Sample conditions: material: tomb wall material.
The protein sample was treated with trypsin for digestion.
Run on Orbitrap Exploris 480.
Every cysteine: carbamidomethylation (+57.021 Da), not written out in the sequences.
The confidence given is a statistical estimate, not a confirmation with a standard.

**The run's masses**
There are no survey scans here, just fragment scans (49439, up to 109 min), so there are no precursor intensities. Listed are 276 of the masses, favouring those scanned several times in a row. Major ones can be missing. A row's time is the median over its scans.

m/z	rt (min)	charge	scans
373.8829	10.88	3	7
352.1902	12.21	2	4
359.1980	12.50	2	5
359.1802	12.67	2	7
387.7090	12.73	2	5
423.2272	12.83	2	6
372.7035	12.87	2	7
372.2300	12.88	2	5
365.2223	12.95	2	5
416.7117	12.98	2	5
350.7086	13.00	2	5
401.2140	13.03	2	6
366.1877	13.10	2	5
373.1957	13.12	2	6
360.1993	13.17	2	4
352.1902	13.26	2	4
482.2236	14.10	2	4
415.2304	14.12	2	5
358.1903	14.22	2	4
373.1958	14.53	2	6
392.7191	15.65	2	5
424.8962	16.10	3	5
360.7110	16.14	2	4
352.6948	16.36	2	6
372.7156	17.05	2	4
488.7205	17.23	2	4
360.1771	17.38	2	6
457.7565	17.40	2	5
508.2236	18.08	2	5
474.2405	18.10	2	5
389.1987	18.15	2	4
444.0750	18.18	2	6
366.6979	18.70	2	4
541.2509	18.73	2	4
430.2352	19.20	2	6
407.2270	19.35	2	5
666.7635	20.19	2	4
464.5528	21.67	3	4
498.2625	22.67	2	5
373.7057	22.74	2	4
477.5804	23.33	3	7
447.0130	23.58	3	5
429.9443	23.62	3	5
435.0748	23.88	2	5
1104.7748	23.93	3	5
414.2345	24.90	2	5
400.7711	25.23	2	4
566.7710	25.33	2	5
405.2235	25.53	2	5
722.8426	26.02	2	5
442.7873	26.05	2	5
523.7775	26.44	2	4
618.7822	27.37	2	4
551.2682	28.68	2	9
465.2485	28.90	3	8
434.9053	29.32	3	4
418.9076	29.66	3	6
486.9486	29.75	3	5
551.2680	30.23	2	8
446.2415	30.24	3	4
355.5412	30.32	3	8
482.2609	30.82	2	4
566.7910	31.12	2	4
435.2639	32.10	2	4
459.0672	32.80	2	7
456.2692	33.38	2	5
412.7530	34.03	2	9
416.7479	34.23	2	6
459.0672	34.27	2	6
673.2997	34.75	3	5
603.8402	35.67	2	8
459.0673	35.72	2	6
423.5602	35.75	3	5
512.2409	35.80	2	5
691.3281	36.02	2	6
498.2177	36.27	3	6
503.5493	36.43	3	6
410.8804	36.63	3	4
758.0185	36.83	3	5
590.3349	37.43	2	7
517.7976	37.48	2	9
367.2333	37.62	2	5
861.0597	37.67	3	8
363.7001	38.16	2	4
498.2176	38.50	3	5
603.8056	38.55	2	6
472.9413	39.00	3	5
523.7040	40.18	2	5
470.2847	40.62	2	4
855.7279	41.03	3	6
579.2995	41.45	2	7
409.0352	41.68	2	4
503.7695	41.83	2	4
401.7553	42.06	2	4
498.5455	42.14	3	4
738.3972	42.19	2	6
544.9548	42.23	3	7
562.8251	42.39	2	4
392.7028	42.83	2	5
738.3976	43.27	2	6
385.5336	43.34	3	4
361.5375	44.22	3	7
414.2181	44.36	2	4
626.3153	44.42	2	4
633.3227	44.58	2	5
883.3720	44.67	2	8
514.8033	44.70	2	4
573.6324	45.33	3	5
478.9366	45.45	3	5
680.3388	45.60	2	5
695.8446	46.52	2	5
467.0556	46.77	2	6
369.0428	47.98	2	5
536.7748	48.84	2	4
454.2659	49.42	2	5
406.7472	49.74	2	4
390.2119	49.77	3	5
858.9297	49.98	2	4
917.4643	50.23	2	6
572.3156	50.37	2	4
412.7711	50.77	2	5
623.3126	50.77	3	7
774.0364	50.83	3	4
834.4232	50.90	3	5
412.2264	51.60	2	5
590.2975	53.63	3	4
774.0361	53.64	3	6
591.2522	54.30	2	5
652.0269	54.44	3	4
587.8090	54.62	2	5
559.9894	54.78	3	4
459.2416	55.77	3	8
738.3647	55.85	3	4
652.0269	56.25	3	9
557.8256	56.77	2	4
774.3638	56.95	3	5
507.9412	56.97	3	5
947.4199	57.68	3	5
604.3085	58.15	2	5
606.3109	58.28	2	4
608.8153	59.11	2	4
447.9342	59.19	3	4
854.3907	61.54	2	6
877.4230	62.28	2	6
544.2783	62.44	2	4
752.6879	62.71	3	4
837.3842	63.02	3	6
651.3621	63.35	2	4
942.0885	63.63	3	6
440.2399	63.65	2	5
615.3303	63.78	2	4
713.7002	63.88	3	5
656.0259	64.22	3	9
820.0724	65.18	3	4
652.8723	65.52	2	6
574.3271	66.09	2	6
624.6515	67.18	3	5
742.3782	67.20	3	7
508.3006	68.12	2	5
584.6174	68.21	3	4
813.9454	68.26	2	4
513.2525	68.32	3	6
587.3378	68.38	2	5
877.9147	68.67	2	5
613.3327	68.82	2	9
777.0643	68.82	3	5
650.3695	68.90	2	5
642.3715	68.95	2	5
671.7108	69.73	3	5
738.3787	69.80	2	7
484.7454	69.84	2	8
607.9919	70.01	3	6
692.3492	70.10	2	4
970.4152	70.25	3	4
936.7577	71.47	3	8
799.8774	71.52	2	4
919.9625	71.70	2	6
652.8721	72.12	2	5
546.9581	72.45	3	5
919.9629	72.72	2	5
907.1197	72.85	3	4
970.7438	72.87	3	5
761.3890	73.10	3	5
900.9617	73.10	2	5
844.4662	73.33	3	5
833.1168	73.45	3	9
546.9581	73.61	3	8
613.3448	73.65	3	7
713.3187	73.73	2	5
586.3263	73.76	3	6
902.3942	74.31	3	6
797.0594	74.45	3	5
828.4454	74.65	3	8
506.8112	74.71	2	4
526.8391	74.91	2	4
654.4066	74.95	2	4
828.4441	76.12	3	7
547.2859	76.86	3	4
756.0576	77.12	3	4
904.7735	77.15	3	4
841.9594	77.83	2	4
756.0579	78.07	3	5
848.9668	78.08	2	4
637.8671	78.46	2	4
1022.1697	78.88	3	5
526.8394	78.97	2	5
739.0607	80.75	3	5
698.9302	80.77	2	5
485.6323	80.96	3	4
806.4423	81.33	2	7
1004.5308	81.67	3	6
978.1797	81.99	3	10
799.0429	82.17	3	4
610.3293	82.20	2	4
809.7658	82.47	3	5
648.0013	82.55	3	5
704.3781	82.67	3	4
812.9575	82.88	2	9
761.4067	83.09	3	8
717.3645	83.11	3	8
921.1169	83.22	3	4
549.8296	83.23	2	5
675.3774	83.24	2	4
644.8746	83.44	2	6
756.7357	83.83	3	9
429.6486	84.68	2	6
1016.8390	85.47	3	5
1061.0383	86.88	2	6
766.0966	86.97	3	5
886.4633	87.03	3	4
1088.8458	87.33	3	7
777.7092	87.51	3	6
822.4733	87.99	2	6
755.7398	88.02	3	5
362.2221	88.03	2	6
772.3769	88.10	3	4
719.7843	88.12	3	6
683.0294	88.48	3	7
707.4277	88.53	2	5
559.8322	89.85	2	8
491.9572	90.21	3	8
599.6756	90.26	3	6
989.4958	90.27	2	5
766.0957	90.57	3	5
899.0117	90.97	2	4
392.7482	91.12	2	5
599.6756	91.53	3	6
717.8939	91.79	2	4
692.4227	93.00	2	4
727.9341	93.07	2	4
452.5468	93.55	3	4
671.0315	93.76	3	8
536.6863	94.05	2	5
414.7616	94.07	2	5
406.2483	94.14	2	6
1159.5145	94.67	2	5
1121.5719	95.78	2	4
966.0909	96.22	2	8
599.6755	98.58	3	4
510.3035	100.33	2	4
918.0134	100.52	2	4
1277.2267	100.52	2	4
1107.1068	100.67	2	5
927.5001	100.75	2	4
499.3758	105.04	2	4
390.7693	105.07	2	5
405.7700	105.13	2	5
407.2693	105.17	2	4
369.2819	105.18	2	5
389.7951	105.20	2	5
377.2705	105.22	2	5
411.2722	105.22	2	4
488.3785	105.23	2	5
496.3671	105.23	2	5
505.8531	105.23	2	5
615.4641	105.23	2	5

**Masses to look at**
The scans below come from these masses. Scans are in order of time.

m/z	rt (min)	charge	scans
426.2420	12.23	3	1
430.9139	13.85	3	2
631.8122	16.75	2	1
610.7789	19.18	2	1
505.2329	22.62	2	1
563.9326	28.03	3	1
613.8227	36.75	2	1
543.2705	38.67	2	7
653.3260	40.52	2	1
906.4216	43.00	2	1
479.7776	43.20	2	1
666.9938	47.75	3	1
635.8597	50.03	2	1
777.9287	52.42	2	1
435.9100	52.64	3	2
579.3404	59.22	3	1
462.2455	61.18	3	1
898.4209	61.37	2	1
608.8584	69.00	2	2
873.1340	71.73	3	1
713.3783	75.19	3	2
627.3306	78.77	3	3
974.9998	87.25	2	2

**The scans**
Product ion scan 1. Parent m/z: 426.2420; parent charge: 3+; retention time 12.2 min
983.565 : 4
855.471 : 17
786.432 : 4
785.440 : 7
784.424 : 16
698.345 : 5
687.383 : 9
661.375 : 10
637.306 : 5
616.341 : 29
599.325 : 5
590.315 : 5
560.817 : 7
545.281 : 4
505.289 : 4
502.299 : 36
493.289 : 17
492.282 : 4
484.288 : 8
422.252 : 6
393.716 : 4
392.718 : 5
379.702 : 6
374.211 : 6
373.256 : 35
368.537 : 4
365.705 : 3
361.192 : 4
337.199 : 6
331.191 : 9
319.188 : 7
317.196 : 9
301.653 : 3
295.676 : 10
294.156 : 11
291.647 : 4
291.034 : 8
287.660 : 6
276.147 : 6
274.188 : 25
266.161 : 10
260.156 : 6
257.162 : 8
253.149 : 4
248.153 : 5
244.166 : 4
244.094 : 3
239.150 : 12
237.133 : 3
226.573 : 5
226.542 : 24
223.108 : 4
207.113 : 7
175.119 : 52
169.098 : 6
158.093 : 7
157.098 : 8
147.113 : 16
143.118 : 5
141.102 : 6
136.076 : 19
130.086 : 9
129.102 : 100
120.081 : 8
Matched peaks: 175.12 y1 | 274.19 y2 | 373.26 y3 | 502.30 y4 | 616.34 y5 | 687.38 y6 | 784.42 y7 | 392.72 y7++ | 855.47 y8 | 983.57 y9 | 492.28 y9++ | 560.82 y10++ | 374.21 y10+++ | 157.10 b2 | 294.16 b3 | 422.25 b4 | 493.29 b5 | 295.68 b6++ | 661.38 b7 | 331.19 b7++ | 158.09 y1-NH3 | 257.16 y2-NH3 | 484.29 y4-H2O | 276.15 b3-H2O | 379.70 b8-NH3++ | 129.10 a2 | 266.16 a3 | 141.10 internal AP-CO | 169.10 internal AP | 237.13 internal VH | 244.09 internal NE | 337.20 internal HKA
Rank 1: GVHKAPANEVVR (almost certain, 99%)

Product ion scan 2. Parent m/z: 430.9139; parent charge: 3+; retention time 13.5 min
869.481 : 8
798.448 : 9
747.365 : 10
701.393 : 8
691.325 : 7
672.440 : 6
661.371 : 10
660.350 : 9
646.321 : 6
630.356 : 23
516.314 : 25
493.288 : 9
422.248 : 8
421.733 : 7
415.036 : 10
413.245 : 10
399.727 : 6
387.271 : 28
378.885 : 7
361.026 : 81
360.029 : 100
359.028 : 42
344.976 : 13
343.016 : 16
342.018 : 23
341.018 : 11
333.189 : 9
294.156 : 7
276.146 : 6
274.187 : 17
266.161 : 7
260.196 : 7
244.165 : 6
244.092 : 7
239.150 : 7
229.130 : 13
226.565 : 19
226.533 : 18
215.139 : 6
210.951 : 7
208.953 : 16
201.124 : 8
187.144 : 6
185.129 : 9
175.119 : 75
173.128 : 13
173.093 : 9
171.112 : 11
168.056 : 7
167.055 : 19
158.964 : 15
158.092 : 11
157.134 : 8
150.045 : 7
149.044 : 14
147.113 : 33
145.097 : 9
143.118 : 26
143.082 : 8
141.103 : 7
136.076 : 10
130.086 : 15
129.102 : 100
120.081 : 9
Relative to scan 1, the neutral mass is about 14.02 Da heavier. The peaks in common include scan 1's b3, b4, b5, b7, y1 and y2. Moved by the same mass, divided by the ion's charge: scan 1's y4 to 516.31, y5 to 630.36, y6 to 701.39, y7 to 798.45, y7++ to 399.73.
Matched peaks: 175.12 y1 | 274.19 y2 | 516.31 y4 | 630.36 y5 | 701.39 y6 | 798.45 y7 | 399.73 y7++ | 869.48 y8 | 378.89 y10+++ | 294.16 b3 | 422.25 b4 | 493.29 b5 | 661.37 b7 | 158.09 y1-NH3 | 276.15 b3-H2O | 129.10 a2 | 266.16 a3
Rank 1: GVHKAPANE[+14.0157]VVR (about even, 50%)

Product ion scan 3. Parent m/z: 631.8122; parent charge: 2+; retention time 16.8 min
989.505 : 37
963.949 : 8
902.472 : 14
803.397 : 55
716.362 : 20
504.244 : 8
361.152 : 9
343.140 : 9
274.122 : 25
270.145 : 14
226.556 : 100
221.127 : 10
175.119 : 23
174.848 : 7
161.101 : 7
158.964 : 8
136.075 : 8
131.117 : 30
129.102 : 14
Matched peaks: 175.12 y1 | 716.36 y7 | 803.40 y8 | 902.47 y9 | 989.51 y10 | 274.12 b2 | 361.15 b3 | 343.14 b3-H2O | 270.15 internal TPA
Rank 1: LCSVSGSTPAQR (highly likely, 90%)

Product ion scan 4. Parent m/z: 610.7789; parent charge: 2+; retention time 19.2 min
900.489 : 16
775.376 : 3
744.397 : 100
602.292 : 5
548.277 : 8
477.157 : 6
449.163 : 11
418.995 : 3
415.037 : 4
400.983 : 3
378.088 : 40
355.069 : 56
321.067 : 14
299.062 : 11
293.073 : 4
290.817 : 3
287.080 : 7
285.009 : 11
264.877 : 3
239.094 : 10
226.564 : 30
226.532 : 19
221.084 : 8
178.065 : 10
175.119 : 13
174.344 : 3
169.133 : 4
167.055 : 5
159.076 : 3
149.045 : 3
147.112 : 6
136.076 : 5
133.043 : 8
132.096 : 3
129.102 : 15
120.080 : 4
Matched peaks: 175.12 y1 | 548.28 y6 | 744.40 y8 | 900.49 y10 | 321.07 b2 | 378.09 b3 | 477.16 b4 | 133.04 a1 | 293.07 a2 | 449.16 a4 | 159.08 internal AS
Rank 1: CCGVPVASGGTR (highly likely, 90%)

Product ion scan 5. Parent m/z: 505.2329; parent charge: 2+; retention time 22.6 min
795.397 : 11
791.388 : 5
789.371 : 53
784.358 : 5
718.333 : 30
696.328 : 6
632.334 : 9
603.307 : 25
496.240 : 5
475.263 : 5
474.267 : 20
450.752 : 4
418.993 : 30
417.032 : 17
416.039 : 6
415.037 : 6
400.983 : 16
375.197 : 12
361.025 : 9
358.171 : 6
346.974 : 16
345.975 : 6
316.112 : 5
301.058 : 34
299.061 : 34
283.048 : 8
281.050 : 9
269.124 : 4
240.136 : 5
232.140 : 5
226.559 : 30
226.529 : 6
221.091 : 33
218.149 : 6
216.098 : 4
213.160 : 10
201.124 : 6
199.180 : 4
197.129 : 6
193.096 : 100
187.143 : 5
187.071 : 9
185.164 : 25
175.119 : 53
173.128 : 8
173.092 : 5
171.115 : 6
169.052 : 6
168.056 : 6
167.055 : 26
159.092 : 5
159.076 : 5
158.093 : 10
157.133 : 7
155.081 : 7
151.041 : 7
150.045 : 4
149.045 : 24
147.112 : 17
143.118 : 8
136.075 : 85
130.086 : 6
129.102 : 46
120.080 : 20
Matched peaks: 175.12 y1 | 375.20 y3 | 474.27 y4 | 603.31 y5 | 718.33 y6 | 789.37 y7 | 221.09 b2 | 158.09 y1-NH3 | 358.17 y3-NH3 | 193.10 a2 | 159.08 internal AD-CO | 187.07 internal AD | 316.11 internal ADE | 136.08 Y immonium
Rank 1: GYADEVAER (almost certain, 99%)

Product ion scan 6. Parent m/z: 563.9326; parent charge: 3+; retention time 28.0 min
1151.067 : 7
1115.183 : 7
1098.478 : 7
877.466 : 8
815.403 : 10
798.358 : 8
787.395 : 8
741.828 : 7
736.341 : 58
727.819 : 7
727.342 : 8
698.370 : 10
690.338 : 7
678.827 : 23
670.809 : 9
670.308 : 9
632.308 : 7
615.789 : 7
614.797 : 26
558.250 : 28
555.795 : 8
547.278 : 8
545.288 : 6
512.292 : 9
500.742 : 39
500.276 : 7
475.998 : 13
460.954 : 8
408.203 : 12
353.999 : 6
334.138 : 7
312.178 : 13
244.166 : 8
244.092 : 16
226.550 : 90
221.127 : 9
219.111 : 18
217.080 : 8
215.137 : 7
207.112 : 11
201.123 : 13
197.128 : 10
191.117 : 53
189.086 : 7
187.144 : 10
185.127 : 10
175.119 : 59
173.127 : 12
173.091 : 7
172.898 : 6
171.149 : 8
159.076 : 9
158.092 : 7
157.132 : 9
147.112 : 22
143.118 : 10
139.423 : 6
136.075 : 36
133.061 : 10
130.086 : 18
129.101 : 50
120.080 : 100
Matched peaks: 175.12 y1 | 815.40 y6 | 408.20 y6++ | 500.74 y8++ | 558.25 y9++ | 614.80 y10++ | 678.83 y11++ | 736.34 y12++ | 219.11 b2 | 334.14 b3 | 158.09 y1-NH3 | 1098.48 y9-NH3 | 670.31 y11-NH3++ | 727.34 y12-H2O++ | 727.82 y12-NH3++ | 191.12 a2 | 244.09 internal DQ | 120.08 F immonium | 670.81 y11-NH3++ isotope
Rank 1: AFDQIDNAPEERQ[+0.9840]R (highly likely, 95%)

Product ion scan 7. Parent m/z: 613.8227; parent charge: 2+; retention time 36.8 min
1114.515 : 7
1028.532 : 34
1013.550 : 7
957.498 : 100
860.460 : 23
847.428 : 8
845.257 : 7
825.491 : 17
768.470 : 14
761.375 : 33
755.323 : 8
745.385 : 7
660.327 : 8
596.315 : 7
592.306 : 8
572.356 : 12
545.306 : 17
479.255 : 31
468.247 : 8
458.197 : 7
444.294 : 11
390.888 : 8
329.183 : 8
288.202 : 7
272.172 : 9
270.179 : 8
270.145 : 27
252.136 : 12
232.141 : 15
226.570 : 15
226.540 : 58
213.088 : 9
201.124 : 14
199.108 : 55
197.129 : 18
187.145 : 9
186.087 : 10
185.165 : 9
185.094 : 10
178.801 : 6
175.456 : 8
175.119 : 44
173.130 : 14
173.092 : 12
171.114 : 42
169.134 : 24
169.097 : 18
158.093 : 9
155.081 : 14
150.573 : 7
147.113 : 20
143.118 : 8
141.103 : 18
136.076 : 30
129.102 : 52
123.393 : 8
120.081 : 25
Matched peaks: 175.12 y1 | 545.31 y5 | 660.33 y6 | 761.38 y7 | 860.46 y8 | 957.50 y9 | 479.26 y9++ | 1028.53 y10 | 199.11 b2 | 270.15 b3 | 158.09 y1-NH3 | 252.14 b3-H2O | 171.11 a2 | 141.10 internal PA-CO | 169.10 internal PA | 169.13 internal PV-CO | 173.13 internal VT-CO | 197.13 internal PV | 201.12 internal VT
Rank 1: TPAPVTDIEGAR (almost certain, 99%)

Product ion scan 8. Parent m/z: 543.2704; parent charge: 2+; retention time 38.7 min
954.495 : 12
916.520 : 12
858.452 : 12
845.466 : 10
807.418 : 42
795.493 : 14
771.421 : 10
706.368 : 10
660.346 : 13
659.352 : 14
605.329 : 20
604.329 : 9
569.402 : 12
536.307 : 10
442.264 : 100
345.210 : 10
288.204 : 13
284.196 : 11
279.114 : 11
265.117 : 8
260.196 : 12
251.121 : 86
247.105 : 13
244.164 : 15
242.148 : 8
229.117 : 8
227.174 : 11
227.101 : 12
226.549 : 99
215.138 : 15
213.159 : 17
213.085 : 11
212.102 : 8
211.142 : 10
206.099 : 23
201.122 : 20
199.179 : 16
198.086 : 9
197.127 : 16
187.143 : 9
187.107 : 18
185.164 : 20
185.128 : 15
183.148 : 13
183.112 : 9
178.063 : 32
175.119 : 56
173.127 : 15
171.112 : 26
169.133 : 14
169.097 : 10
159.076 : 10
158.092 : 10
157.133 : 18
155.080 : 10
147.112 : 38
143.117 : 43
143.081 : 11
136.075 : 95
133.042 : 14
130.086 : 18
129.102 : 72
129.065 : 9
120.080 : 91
Matched peaks: 147.11 y1 | 345.21 y3 | 442.26 y4 | 605.33 y5 | 706.37 y6 | 807.42 y7 | 954.50 y8 | 279.11 b2 | 129.10 y1-H2O | 130.09 y1-NH3 | 251.12 a2 | 120.08 F immonium | 136.08 Y immonium
Rank 1: MFTTYPPTK (almost certain, 99%)

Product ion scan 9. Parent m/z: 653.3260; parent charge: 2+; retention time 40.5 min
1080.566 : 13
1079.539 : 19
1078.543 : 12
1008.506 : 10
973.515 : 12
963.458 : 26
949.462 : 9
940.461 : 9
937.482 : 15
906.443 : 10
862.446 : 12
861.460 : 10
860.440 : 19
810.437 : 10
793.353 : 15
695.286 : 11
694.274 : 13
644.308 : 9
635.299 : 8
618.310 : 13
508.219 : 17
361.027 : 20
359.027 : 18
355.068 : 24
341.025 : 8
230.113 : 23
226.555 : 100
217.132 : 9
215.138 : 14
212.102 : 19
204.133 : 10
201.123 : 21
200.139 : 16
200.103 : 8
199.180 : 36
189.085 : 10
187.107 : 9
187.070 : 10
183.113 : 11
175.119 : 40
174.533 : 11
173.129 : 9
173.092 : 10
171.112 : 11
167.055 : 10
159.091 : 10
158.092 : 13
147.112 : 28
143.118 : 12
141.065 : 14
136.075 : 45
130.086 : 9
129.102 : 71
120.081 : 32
Matched peaks: 147.11 y1 | 204.13 y2 | 508.22 y5 | 694.27 y7 | 793.35 y8 | 906.44 y9 | 963.46 y10 | 230.11 b3 | 129.10 y1-H2O | 130.09 y1-NH3 | 187.11 y2-NH3 | 212.10 b3-H2O
Rank 1: GATLGLVGESGCGK (almost certain, 99%)

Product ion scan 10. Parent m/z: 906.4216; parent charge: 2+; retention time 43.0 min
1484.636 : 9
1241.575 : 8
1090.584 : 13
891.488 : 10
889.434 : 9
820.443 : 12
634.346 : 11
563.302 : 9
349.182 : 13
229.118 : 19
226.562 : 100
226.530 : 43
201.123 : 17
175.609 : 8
Matched peaks: 349.18 y3 | 563.30 y5 | 634.35 y6 | 820.44 y8 | 891.49 y9 | 1484.64 y14 | 229.12 b2 | 201.12 a2
Rank 1: EVVDESDM[+15.9949]ASVATISSR (highly likely, 90%)

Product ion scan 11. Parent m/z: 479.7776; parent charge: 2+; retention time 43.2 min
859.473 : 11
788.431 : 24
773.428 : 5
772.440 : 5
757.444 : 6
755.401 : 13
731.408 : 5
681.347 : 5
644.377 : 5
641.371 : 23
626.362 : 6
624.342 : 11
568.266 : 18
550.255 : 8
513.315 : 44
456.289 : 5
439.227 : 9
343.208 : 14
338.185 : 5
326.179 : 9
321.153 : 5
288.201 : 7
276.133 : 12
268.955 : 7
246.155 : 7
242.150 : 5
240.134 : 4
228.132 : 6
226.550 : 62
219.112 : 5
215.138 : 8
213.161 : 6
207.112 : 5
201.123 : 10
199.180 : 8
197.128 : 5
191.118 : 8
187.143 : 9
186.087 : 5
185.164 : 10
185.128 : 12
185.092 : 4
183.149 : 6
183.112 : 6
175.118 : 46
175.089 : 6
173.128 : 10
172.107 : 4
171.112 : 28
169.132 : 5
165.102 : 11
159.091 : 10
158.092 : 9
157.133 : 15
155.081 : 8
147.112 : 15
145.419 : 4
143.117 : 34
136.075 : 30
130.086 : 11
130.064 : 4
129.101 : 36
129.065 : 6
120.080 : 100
Matched peaks: 175.12 y1 | 246.16 y2 | 343.21 y3 | 456.29 y4 | 513.32 y5 | 641.37 y6 | 788.43 y7 | 859.47 y8 | 171.11 b2 | 158.09 y1-NH3 | 326.18 y3-NH3 | 624.34 y6-NH3 | 143.12 a2 | 186.09 internal QG | 191.12 internal AF-CO | 219.11 internal AF | 276.13 internal FQ | 120.08 F immonium
Rank 1: VAFQGLPAR (almost certain, 99%)

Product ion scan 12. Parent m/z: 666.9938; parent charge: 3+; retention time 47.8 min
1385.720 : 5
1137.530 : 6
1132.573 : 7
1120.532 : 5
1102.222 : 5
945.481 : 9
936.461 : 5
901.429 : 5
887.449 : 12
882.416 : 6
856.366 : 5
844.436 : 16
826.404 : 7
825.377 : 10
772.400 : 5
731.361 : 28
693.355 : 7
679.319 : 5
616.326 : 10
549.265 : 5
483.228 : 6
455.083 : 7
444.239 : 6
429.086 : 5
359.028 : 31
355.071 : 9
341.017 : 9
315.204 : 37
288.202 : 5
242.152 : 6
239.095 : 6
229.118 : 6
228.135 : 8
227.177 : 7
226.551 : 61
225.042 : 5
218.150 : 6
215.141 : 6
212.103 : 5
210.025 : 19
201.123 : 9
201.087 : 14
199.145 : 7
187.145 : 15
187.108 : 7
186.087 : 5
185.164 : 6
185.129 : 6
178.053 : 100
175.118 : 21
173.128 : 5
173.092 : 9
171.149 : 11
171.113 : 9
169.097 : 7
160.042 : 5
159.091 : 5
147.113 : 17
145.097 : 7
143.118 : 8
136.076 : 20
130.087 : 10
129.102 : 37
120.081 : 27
Matched peaks: 147.11 y1 | 218.15 y2 | 315.20 y3 | 444.24 y4 | 616.33 y6 | 731.36 y7 | 844.44 y8 | 945.48 y9 | 549.27 b5 | 825.38 b7 | 882.42 b8 | 129.10 y1-H2O | 130.09 y1-NH3 | 201.12 y2-NH3 | 679.32 b6-NH3 | 483.23 b9-H2O++ | 1137.53 b11-H2O | 120.08 F immonium
Rank 1: GSFKEFEGTATIDTAEPAK (almost certain, 99%)

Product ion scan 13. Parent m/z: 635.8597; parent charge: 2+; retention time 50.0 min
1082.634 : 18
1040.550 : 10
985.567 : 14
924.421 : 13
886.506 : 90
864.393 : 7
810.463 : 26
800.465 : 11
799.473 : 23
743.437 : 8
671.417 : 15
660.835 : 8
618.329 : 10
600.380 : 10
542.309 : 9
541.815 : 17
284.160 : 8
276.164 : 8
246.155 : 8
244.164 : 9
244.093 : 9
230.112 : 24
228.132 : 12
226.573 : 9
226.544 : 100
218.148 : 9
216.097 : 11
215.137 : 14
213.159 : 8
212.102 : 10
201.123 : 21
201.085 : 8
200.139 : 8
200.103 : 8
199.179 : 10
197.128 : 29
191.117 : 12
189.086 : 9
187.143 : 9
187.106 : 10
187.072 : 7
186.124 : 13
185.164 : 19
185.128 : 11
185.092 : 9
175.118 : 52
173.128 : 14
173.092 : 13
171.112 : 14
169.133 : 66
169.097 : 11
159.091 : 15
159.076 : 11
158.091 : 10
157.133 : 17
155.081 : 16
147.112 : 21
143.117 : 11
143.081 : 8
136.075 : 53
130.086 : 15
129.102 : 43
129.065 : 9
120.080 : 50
Matched peaks: 175.12 y1 | 246.16 y2 | 600.38 y6 | 671.42 y7 | 799.47 y9 | 886.51 y10 | 985.57 y11 | 1082.63 y12 | 541.82 y12++ | 189.09 b2 | 158.09 y1-NH3 | 200.10 internal GAA | 216.10 internal SGA | 284.16 internal PVS
Rank 1: STPVSGAAAALVAR (almost certain, 99%)

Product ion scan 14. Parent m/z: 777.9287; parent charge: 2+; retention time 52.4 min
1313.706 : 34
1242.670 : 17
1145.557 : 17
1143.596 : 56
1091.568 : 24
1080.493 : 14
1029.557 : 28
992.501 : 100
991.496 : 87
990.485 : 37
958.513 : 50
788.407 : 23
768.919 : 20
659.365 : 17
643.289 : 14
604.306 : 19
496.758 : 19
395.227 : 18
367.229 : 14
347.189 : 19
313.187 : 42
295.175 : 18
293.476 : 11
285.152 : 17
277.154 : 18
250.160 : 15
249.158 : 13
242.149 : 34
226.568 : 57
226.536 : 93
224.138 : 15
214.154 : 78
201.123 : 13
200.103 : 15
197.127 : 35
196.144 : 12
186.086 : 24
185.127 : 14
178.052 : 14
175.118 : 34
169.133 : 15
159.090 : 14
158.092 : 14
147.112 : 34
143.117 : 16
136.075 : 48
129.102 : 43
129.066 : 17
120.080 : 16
Matched peaks: 147.11 y1 | 347.19 y3 | 659.37 y7 | 788.41 y8 | 958.51 y10 | 1029.56 y11 | 1143.60 y12 | 1242.67 y13 | 1313.71 y14 | 242.15 b2 | 313.19 b3 | 129.10 y1-H2O | 224.14 b2-H2O | 295.18 b3-H2O | 395.23 b4-NH3 | 992.50 b11-H2O | 1091.57 b12-H2O | 214.15 a2 | 768.92 precursor-H2O++ | 129.07 internal AG | 158.09 internal NA-CO | 185.13 internal IA | 186.09 internal NA | 285.15 internal AVN
Rank 1: QIAVNAGLEGGVVAEK (almost certain, 99%)

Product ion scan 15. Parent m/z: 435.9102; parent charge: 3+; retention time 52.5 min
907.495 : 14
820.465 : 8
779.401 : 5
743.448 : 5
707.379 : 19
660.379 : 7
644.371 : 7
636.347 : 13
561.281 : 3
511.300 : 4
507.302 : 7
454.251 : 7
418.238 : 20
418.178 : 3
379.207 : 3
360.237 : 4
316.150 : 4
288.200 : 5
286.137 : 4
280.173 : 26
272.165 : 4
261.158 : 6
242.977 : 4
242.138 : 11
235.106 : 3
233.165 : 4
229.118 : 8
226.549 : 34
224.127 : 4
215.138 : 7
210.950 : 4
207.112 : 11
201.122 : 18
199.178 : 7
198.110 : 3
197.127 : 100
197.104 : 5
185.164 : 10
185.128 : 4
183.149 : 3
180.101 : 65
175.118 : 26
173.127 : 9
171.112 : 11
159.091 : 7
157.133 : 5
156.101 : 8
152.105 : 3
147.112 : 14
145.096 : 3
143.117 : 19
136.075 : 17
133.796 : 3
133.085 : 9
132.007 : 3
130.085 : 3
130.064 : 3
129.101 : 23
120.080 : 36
Matched peaks: -
Rank 1: not identified

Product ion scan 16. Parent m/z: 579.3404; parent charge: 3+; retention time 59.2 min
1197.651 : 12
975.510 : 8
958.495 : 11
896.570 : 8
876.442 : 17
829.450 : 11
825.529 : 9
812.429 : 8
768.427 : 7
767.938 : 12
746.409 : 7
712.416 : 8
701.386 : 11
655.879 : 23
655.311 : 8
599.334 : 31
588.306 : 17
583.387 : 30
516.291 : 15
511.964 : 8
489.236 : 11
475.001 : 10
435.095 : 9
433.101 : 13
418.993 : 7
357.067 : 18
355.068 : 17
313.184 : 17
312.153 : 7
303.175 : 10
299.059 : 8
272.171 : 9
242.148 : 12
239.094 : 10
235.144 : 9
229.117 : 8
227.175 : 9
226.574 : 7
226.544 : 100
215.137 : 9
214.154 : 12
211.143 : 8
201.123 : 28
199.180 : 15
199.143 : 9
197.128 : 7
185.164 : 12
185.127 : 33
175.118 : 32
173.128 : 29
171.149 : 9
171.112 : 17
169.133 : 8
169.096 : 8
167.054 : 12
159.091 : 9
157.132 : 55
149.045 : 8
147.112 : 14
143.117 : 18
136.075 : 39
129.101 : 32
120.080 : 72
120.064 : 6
Matched peaks: 175.12 y1 | 583.39 y5 | 825.53 y7 | 896.57 y8 | 1197.65 y11 | 599.33 y11++ | 655.88 y12++ | 712.42 y13++ | 185.13 b2 | 313.18 b3 | 767.94 y14-NH3++ | 157.13 a2
Rank 1: ALQILGDEANKPLVVR (almost certain, 99%)

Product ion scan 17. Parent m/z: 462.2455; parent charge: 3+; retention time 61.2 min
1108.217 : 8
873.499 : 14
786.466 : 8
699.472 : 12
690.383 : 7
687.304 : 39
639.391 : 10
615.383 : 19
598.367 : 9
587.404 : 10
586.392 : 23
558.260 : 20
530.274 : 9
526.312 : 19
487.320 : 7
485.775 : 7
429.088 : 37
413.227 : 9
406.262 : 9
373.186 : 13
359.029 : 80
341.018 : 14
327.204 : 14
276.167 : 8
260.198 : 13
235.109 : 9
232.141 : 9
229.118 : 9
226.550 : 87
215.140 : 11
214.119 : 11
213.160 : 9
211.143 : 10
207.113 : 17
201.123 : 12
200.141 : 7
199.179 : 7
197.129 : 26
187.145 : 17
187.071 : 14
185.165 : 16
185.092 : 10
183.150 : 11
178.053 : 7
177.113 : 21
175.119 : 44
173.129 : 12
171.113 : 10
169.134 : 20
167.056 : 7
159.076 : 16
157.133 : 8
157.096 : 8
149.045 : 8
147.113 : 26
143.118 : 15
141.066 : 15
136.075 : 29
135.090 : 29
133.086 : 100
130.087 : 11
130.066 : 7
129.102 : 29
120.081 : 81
Matched peaks: 175.12 y1 | 413.23 y3 | 207.11 y3++ | 526.31 y4 | 639.39 y5 | 786.47 y6 | 873.50 y7 | 485.78 y8++ | 187.07 b2 | 159.08 a2 | 120.08 F immonium
Rank 1: GEIDPSFLITHR (almost certain, 99%)

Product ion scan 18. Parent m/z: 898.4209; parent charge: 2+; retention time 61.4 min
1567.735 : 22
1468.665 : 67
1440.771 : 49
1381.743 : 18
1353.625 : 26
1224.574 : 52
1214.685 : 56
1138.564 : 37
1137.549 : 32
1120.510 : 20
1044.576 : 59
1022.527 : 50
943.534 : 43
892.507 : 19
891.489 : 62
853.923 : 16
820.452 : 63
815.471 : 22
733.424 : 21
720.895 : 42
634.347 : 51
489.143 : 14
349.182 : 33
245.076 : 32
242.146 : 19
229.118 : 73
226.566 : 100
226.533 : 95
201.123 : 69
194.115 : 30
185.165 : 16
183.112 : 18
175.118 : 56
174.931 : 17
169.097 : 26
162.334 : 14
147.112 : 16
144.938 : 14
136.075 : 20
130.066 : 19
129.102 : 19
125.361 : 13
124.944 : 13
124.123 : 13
Compared with scan 10, this peptide measures about 16.00 Da lighter. The peaks in common include scan 10's b2, y3, y6, y8 and y9. Moved by the same mass: scan 10's y14 to 1468.67.
Matched peaks: 175.12 y1 | 349.18 y3 | 634.35 y6 | 733.42 y7 | 820.45 y8 | 891.49 y9 | 1022.53 y10 | 1137.55 y11 | 1224.57 y12 | 1353.63 y13 | 1468.67 y14 | 1567.74 y15 | 229.12 b2 | 1120.51 y11-NH3 | 201.12 a2 | 245.08 internal DE
Rank 1: EVVDESDMASVATISSR (almost certain, 99%)

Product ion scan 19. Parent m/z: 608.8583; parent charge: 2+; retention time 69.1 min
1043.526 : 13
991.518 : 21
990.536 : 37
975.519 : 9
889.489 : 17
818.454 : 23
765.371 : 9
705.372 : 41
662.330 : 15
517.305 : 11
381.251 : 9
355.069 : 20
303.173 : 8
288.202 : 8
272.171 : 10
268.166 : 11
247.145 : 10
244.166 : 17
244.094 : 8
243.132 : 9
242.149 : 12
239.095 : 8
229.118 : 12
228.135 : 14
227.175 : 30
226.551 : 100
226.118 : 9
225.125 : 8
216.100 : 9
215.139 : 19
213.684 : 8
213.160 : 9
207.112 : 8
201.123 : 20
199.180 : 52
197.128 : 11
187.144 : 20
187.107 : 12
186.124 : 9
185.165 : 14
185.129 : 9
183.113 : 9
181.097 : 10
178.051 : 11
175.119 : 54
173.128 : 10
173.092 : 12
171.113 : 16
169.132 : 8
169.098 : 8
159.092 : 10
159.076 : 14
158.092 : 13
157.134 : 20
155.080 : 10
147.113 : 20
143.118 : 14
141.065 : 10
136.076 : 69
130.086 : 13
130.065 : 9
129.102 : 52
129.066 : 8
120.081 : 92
Matched peaks: 175.12 y1 | 303.17 y2 | 705.37 y6 | 818.45 y7 | 889.49 y8 | 990.54 y9 | 227.18 b2 | 158.09 y1-NH3 | 381.25 b4-H2O | 199.18 a2 | 242.15 internal ALG
Rank 1: LLTALGLTMQR (almost certain, 99%)

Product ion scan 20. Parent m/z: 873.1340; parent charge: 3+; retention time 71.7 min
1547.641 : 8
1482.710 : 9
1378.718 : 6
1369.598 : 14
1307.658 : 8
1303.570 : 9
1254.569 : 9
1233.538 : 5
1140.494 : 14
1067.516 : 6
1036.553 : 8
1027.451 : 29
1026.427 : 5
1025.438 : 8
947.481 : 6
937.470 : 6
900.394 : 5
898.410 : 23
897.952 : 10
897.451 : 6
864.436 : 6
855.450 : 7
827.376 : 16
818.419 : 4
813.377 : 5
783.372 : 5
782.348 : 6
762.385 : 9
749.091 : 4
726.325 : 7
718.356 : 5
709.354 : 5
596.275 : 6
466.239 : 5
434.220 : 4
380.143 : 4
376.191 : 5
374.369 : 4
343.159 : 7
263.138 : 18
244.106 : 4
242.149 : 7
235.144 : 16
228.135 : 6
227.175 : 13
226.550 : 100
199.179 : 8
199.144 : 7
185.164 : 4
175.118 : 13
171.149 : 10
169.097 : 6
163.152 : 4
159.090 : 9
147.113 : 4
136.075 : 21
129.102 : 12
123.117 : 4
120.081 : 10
Matched peaks: 175.12 y1 | 466.24 y4 | 709.35 y6 | 937.47 y8 | 1307.66 y12 | 818.42 y16++ | 897.45 y18++ | 227.18 b2 | 199.18 a2 | 136.08 Y immonium | 897.95 y18++ isotope
Rank 1: IILQQEVTGLGSAGDVVEVKDGYAR (highly likely, 90%)

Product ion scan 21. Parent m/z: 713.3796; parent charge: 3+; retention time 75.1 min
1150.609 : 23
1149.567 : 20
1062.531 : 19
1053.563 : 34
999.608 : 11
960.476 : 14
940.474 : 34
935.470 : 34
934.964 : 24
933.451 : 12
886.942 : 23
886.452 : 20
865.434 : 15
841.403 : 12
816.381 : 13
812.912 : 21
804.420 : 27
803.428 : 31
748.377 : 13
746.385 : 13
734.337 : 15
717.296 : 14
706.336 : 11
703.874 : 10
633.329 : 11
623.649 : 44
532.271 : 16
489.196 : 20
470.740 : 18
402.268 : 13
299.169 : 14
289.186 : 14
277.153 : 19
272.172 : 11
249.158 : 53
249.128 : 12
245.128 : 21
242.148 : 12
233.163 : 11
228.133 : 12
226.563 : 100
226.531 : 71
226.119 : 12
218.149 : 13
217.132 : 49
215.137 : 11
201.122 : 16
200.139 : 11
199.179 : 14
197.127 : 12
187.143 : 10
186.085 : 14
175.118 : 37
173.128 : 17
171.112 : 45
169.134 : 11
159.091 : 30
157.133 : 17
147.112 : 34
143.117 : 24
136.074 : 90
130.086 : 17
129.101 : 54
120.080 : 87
Matched peaks: 147.11 y1 | 218.15 y2 | 289.19 y3 | 402.27 y4 | 803.43 y8 | 940.47 y9 | 470.74 y9++ | 1053.56 y10 | 748.38 y14++ | 812.91 y15++ | 886.45 y16++ | 934.96 y17++ | 623.65 y17+++ | 171.11 b2 | 129.10 y1-H2O | 130.09 y1-NH3 | 200.14 y2-H2O | 201.12 y2-NH3 | 143.12 a2 | 489.20 internal PFED | 120.08 F immonium | 935.47 y17++ isotope
Rank 1: LGVPFEDVEVLHGDTQIAAK (almost certain, 99%)

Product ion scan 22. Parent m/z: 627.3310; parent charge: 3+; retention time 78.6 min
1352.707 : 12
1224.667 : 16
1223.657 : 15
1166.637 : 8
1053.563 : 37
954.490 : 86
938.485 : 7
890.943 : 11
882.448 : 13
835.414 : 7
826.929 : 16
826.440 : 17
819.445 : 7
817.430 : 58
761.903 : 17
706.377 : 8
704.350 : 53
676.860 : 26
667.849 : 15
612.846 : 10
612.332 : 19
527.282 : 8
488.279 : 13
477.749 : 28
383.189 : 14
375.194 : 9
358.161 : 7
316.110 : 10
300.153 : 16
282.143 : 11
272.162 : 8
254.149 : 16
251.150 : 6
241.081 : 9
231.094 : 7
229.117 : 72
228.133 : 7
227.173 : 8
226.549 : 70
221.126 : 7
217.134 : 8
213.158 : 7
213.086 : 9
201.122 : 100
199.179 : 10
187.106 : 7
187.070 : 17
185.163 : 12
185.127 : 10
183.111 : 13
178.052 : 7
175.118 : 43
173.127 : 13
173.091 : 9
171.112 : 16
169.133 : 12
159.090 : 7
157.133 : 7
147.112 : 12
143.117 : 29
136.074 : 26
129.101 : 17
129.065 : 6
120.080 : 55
Matched peaks: 175.12 y1 | 375.19 y3 | 488.28 y4 | 704.35 y6 | 817.43 y7 | 954.49 y8 | 477.75 y8++ | 1053.56 y9 | 527.28 y9++ | 1166.64 y10 | 1223.66 y11 | 612.33 y11++ | 1352.71 y12 | 676.86 y12++ | 761.90 y14++ | 826.44 y15++ | 890.94 y16++ | 229.12 b2 | 358.16 b3 | 300.15 y5-H2O++ | 667.85 y12-H2O++ | 882.45 y16-NH3++ | 201.12 a2 | 143.12 internal GI-CO | 157.13 internal LA-CO | 171.11 internal GI | 185.13 internal LA | 185.16 internal LV-CO | 187.07 internal EG | 213.16 internal LV | 251.15 internal HI | 316.11 internal EEG | 1224.67 y11 isotope
Rank 1: VEEGIEGLVHISELAER (almost certain, 99%)

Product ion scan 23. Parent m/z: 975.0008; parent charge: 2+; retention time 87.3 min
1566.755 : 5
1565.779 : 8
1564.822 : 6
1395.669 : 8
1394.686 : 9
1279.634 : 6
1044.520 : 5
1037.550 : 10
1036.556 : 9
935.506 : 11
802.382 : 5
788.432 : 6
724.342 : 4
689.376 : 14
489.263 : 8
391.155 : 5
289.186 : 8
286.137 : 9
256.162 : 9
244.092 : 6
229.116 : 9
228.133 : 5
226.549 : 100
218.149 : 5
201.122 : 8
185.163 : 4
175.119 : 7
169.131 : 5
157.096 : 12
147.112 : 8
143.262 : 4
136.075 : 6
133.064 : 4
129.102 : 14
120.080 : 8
Matched peaks: 147.11 y1 | 218.15 y2 | 289.19 y3 | 489.26 y5 | 689.38 y7 | 788.43 y8 | 935.51 y9 | 1036.56 y10 | 1279.63 y12 | 1394.69 y13 | 157.10 b2 | 256.16 b3 | 201.12 y2-NH3 | 129.10 a2 | 286.14 internal VEG | 120.08 F immonium | 1037.55 y10 isotope
Rank 1: GVVEGLDNETFVSLAEAAK (almost certain, 99%)

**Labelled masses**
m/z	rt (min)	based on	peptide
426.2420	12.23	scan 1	GVHKAPANEVVR
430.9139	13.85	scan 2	GVHKAPANE[+14.0157]VVR (uncertain)
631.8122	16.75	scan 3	LCSVSGSTPAQR
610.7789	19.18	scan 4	CCGVPVASGGTR
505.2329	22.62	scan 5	GYADEVAER
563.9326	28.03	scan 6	AFDQIDNAPEERQ[+0.9840]R
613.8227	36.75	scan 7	TPAPVTDIEGAR
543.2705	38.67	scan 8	MFTTYPPTK
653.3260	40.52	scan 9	GATLGLVGESGCGK
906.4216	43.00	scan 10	EVVDESDM[+15.9949]ASVATISSR
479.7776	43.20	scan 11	VAFQGLPAR
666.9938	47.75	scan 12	GSFKEFEGTATIDTAEPAK
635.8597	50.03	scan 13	STPVSGAAAALVAR
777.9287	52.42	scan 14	QIAVNAGLEGGVVAEK
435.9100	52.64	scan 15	unknown
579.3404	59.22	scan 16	ALQILGDEANKPLVVR
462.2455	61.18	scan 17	GEIDPSFLITHR
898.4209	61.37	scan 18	EVVDESDMASVATISSR
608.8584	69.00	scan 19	LLTALGLTMQR
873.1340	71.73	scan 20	IILQQEVTGLGSAGDVVEVKDGYAR
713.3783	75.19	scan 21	LGVPFEDVEVLHGDTQIAAK
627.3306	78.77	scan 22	VEEGIEGLVHISELAER
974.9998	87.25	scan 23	GVVEGLDNETFVSLAEAAK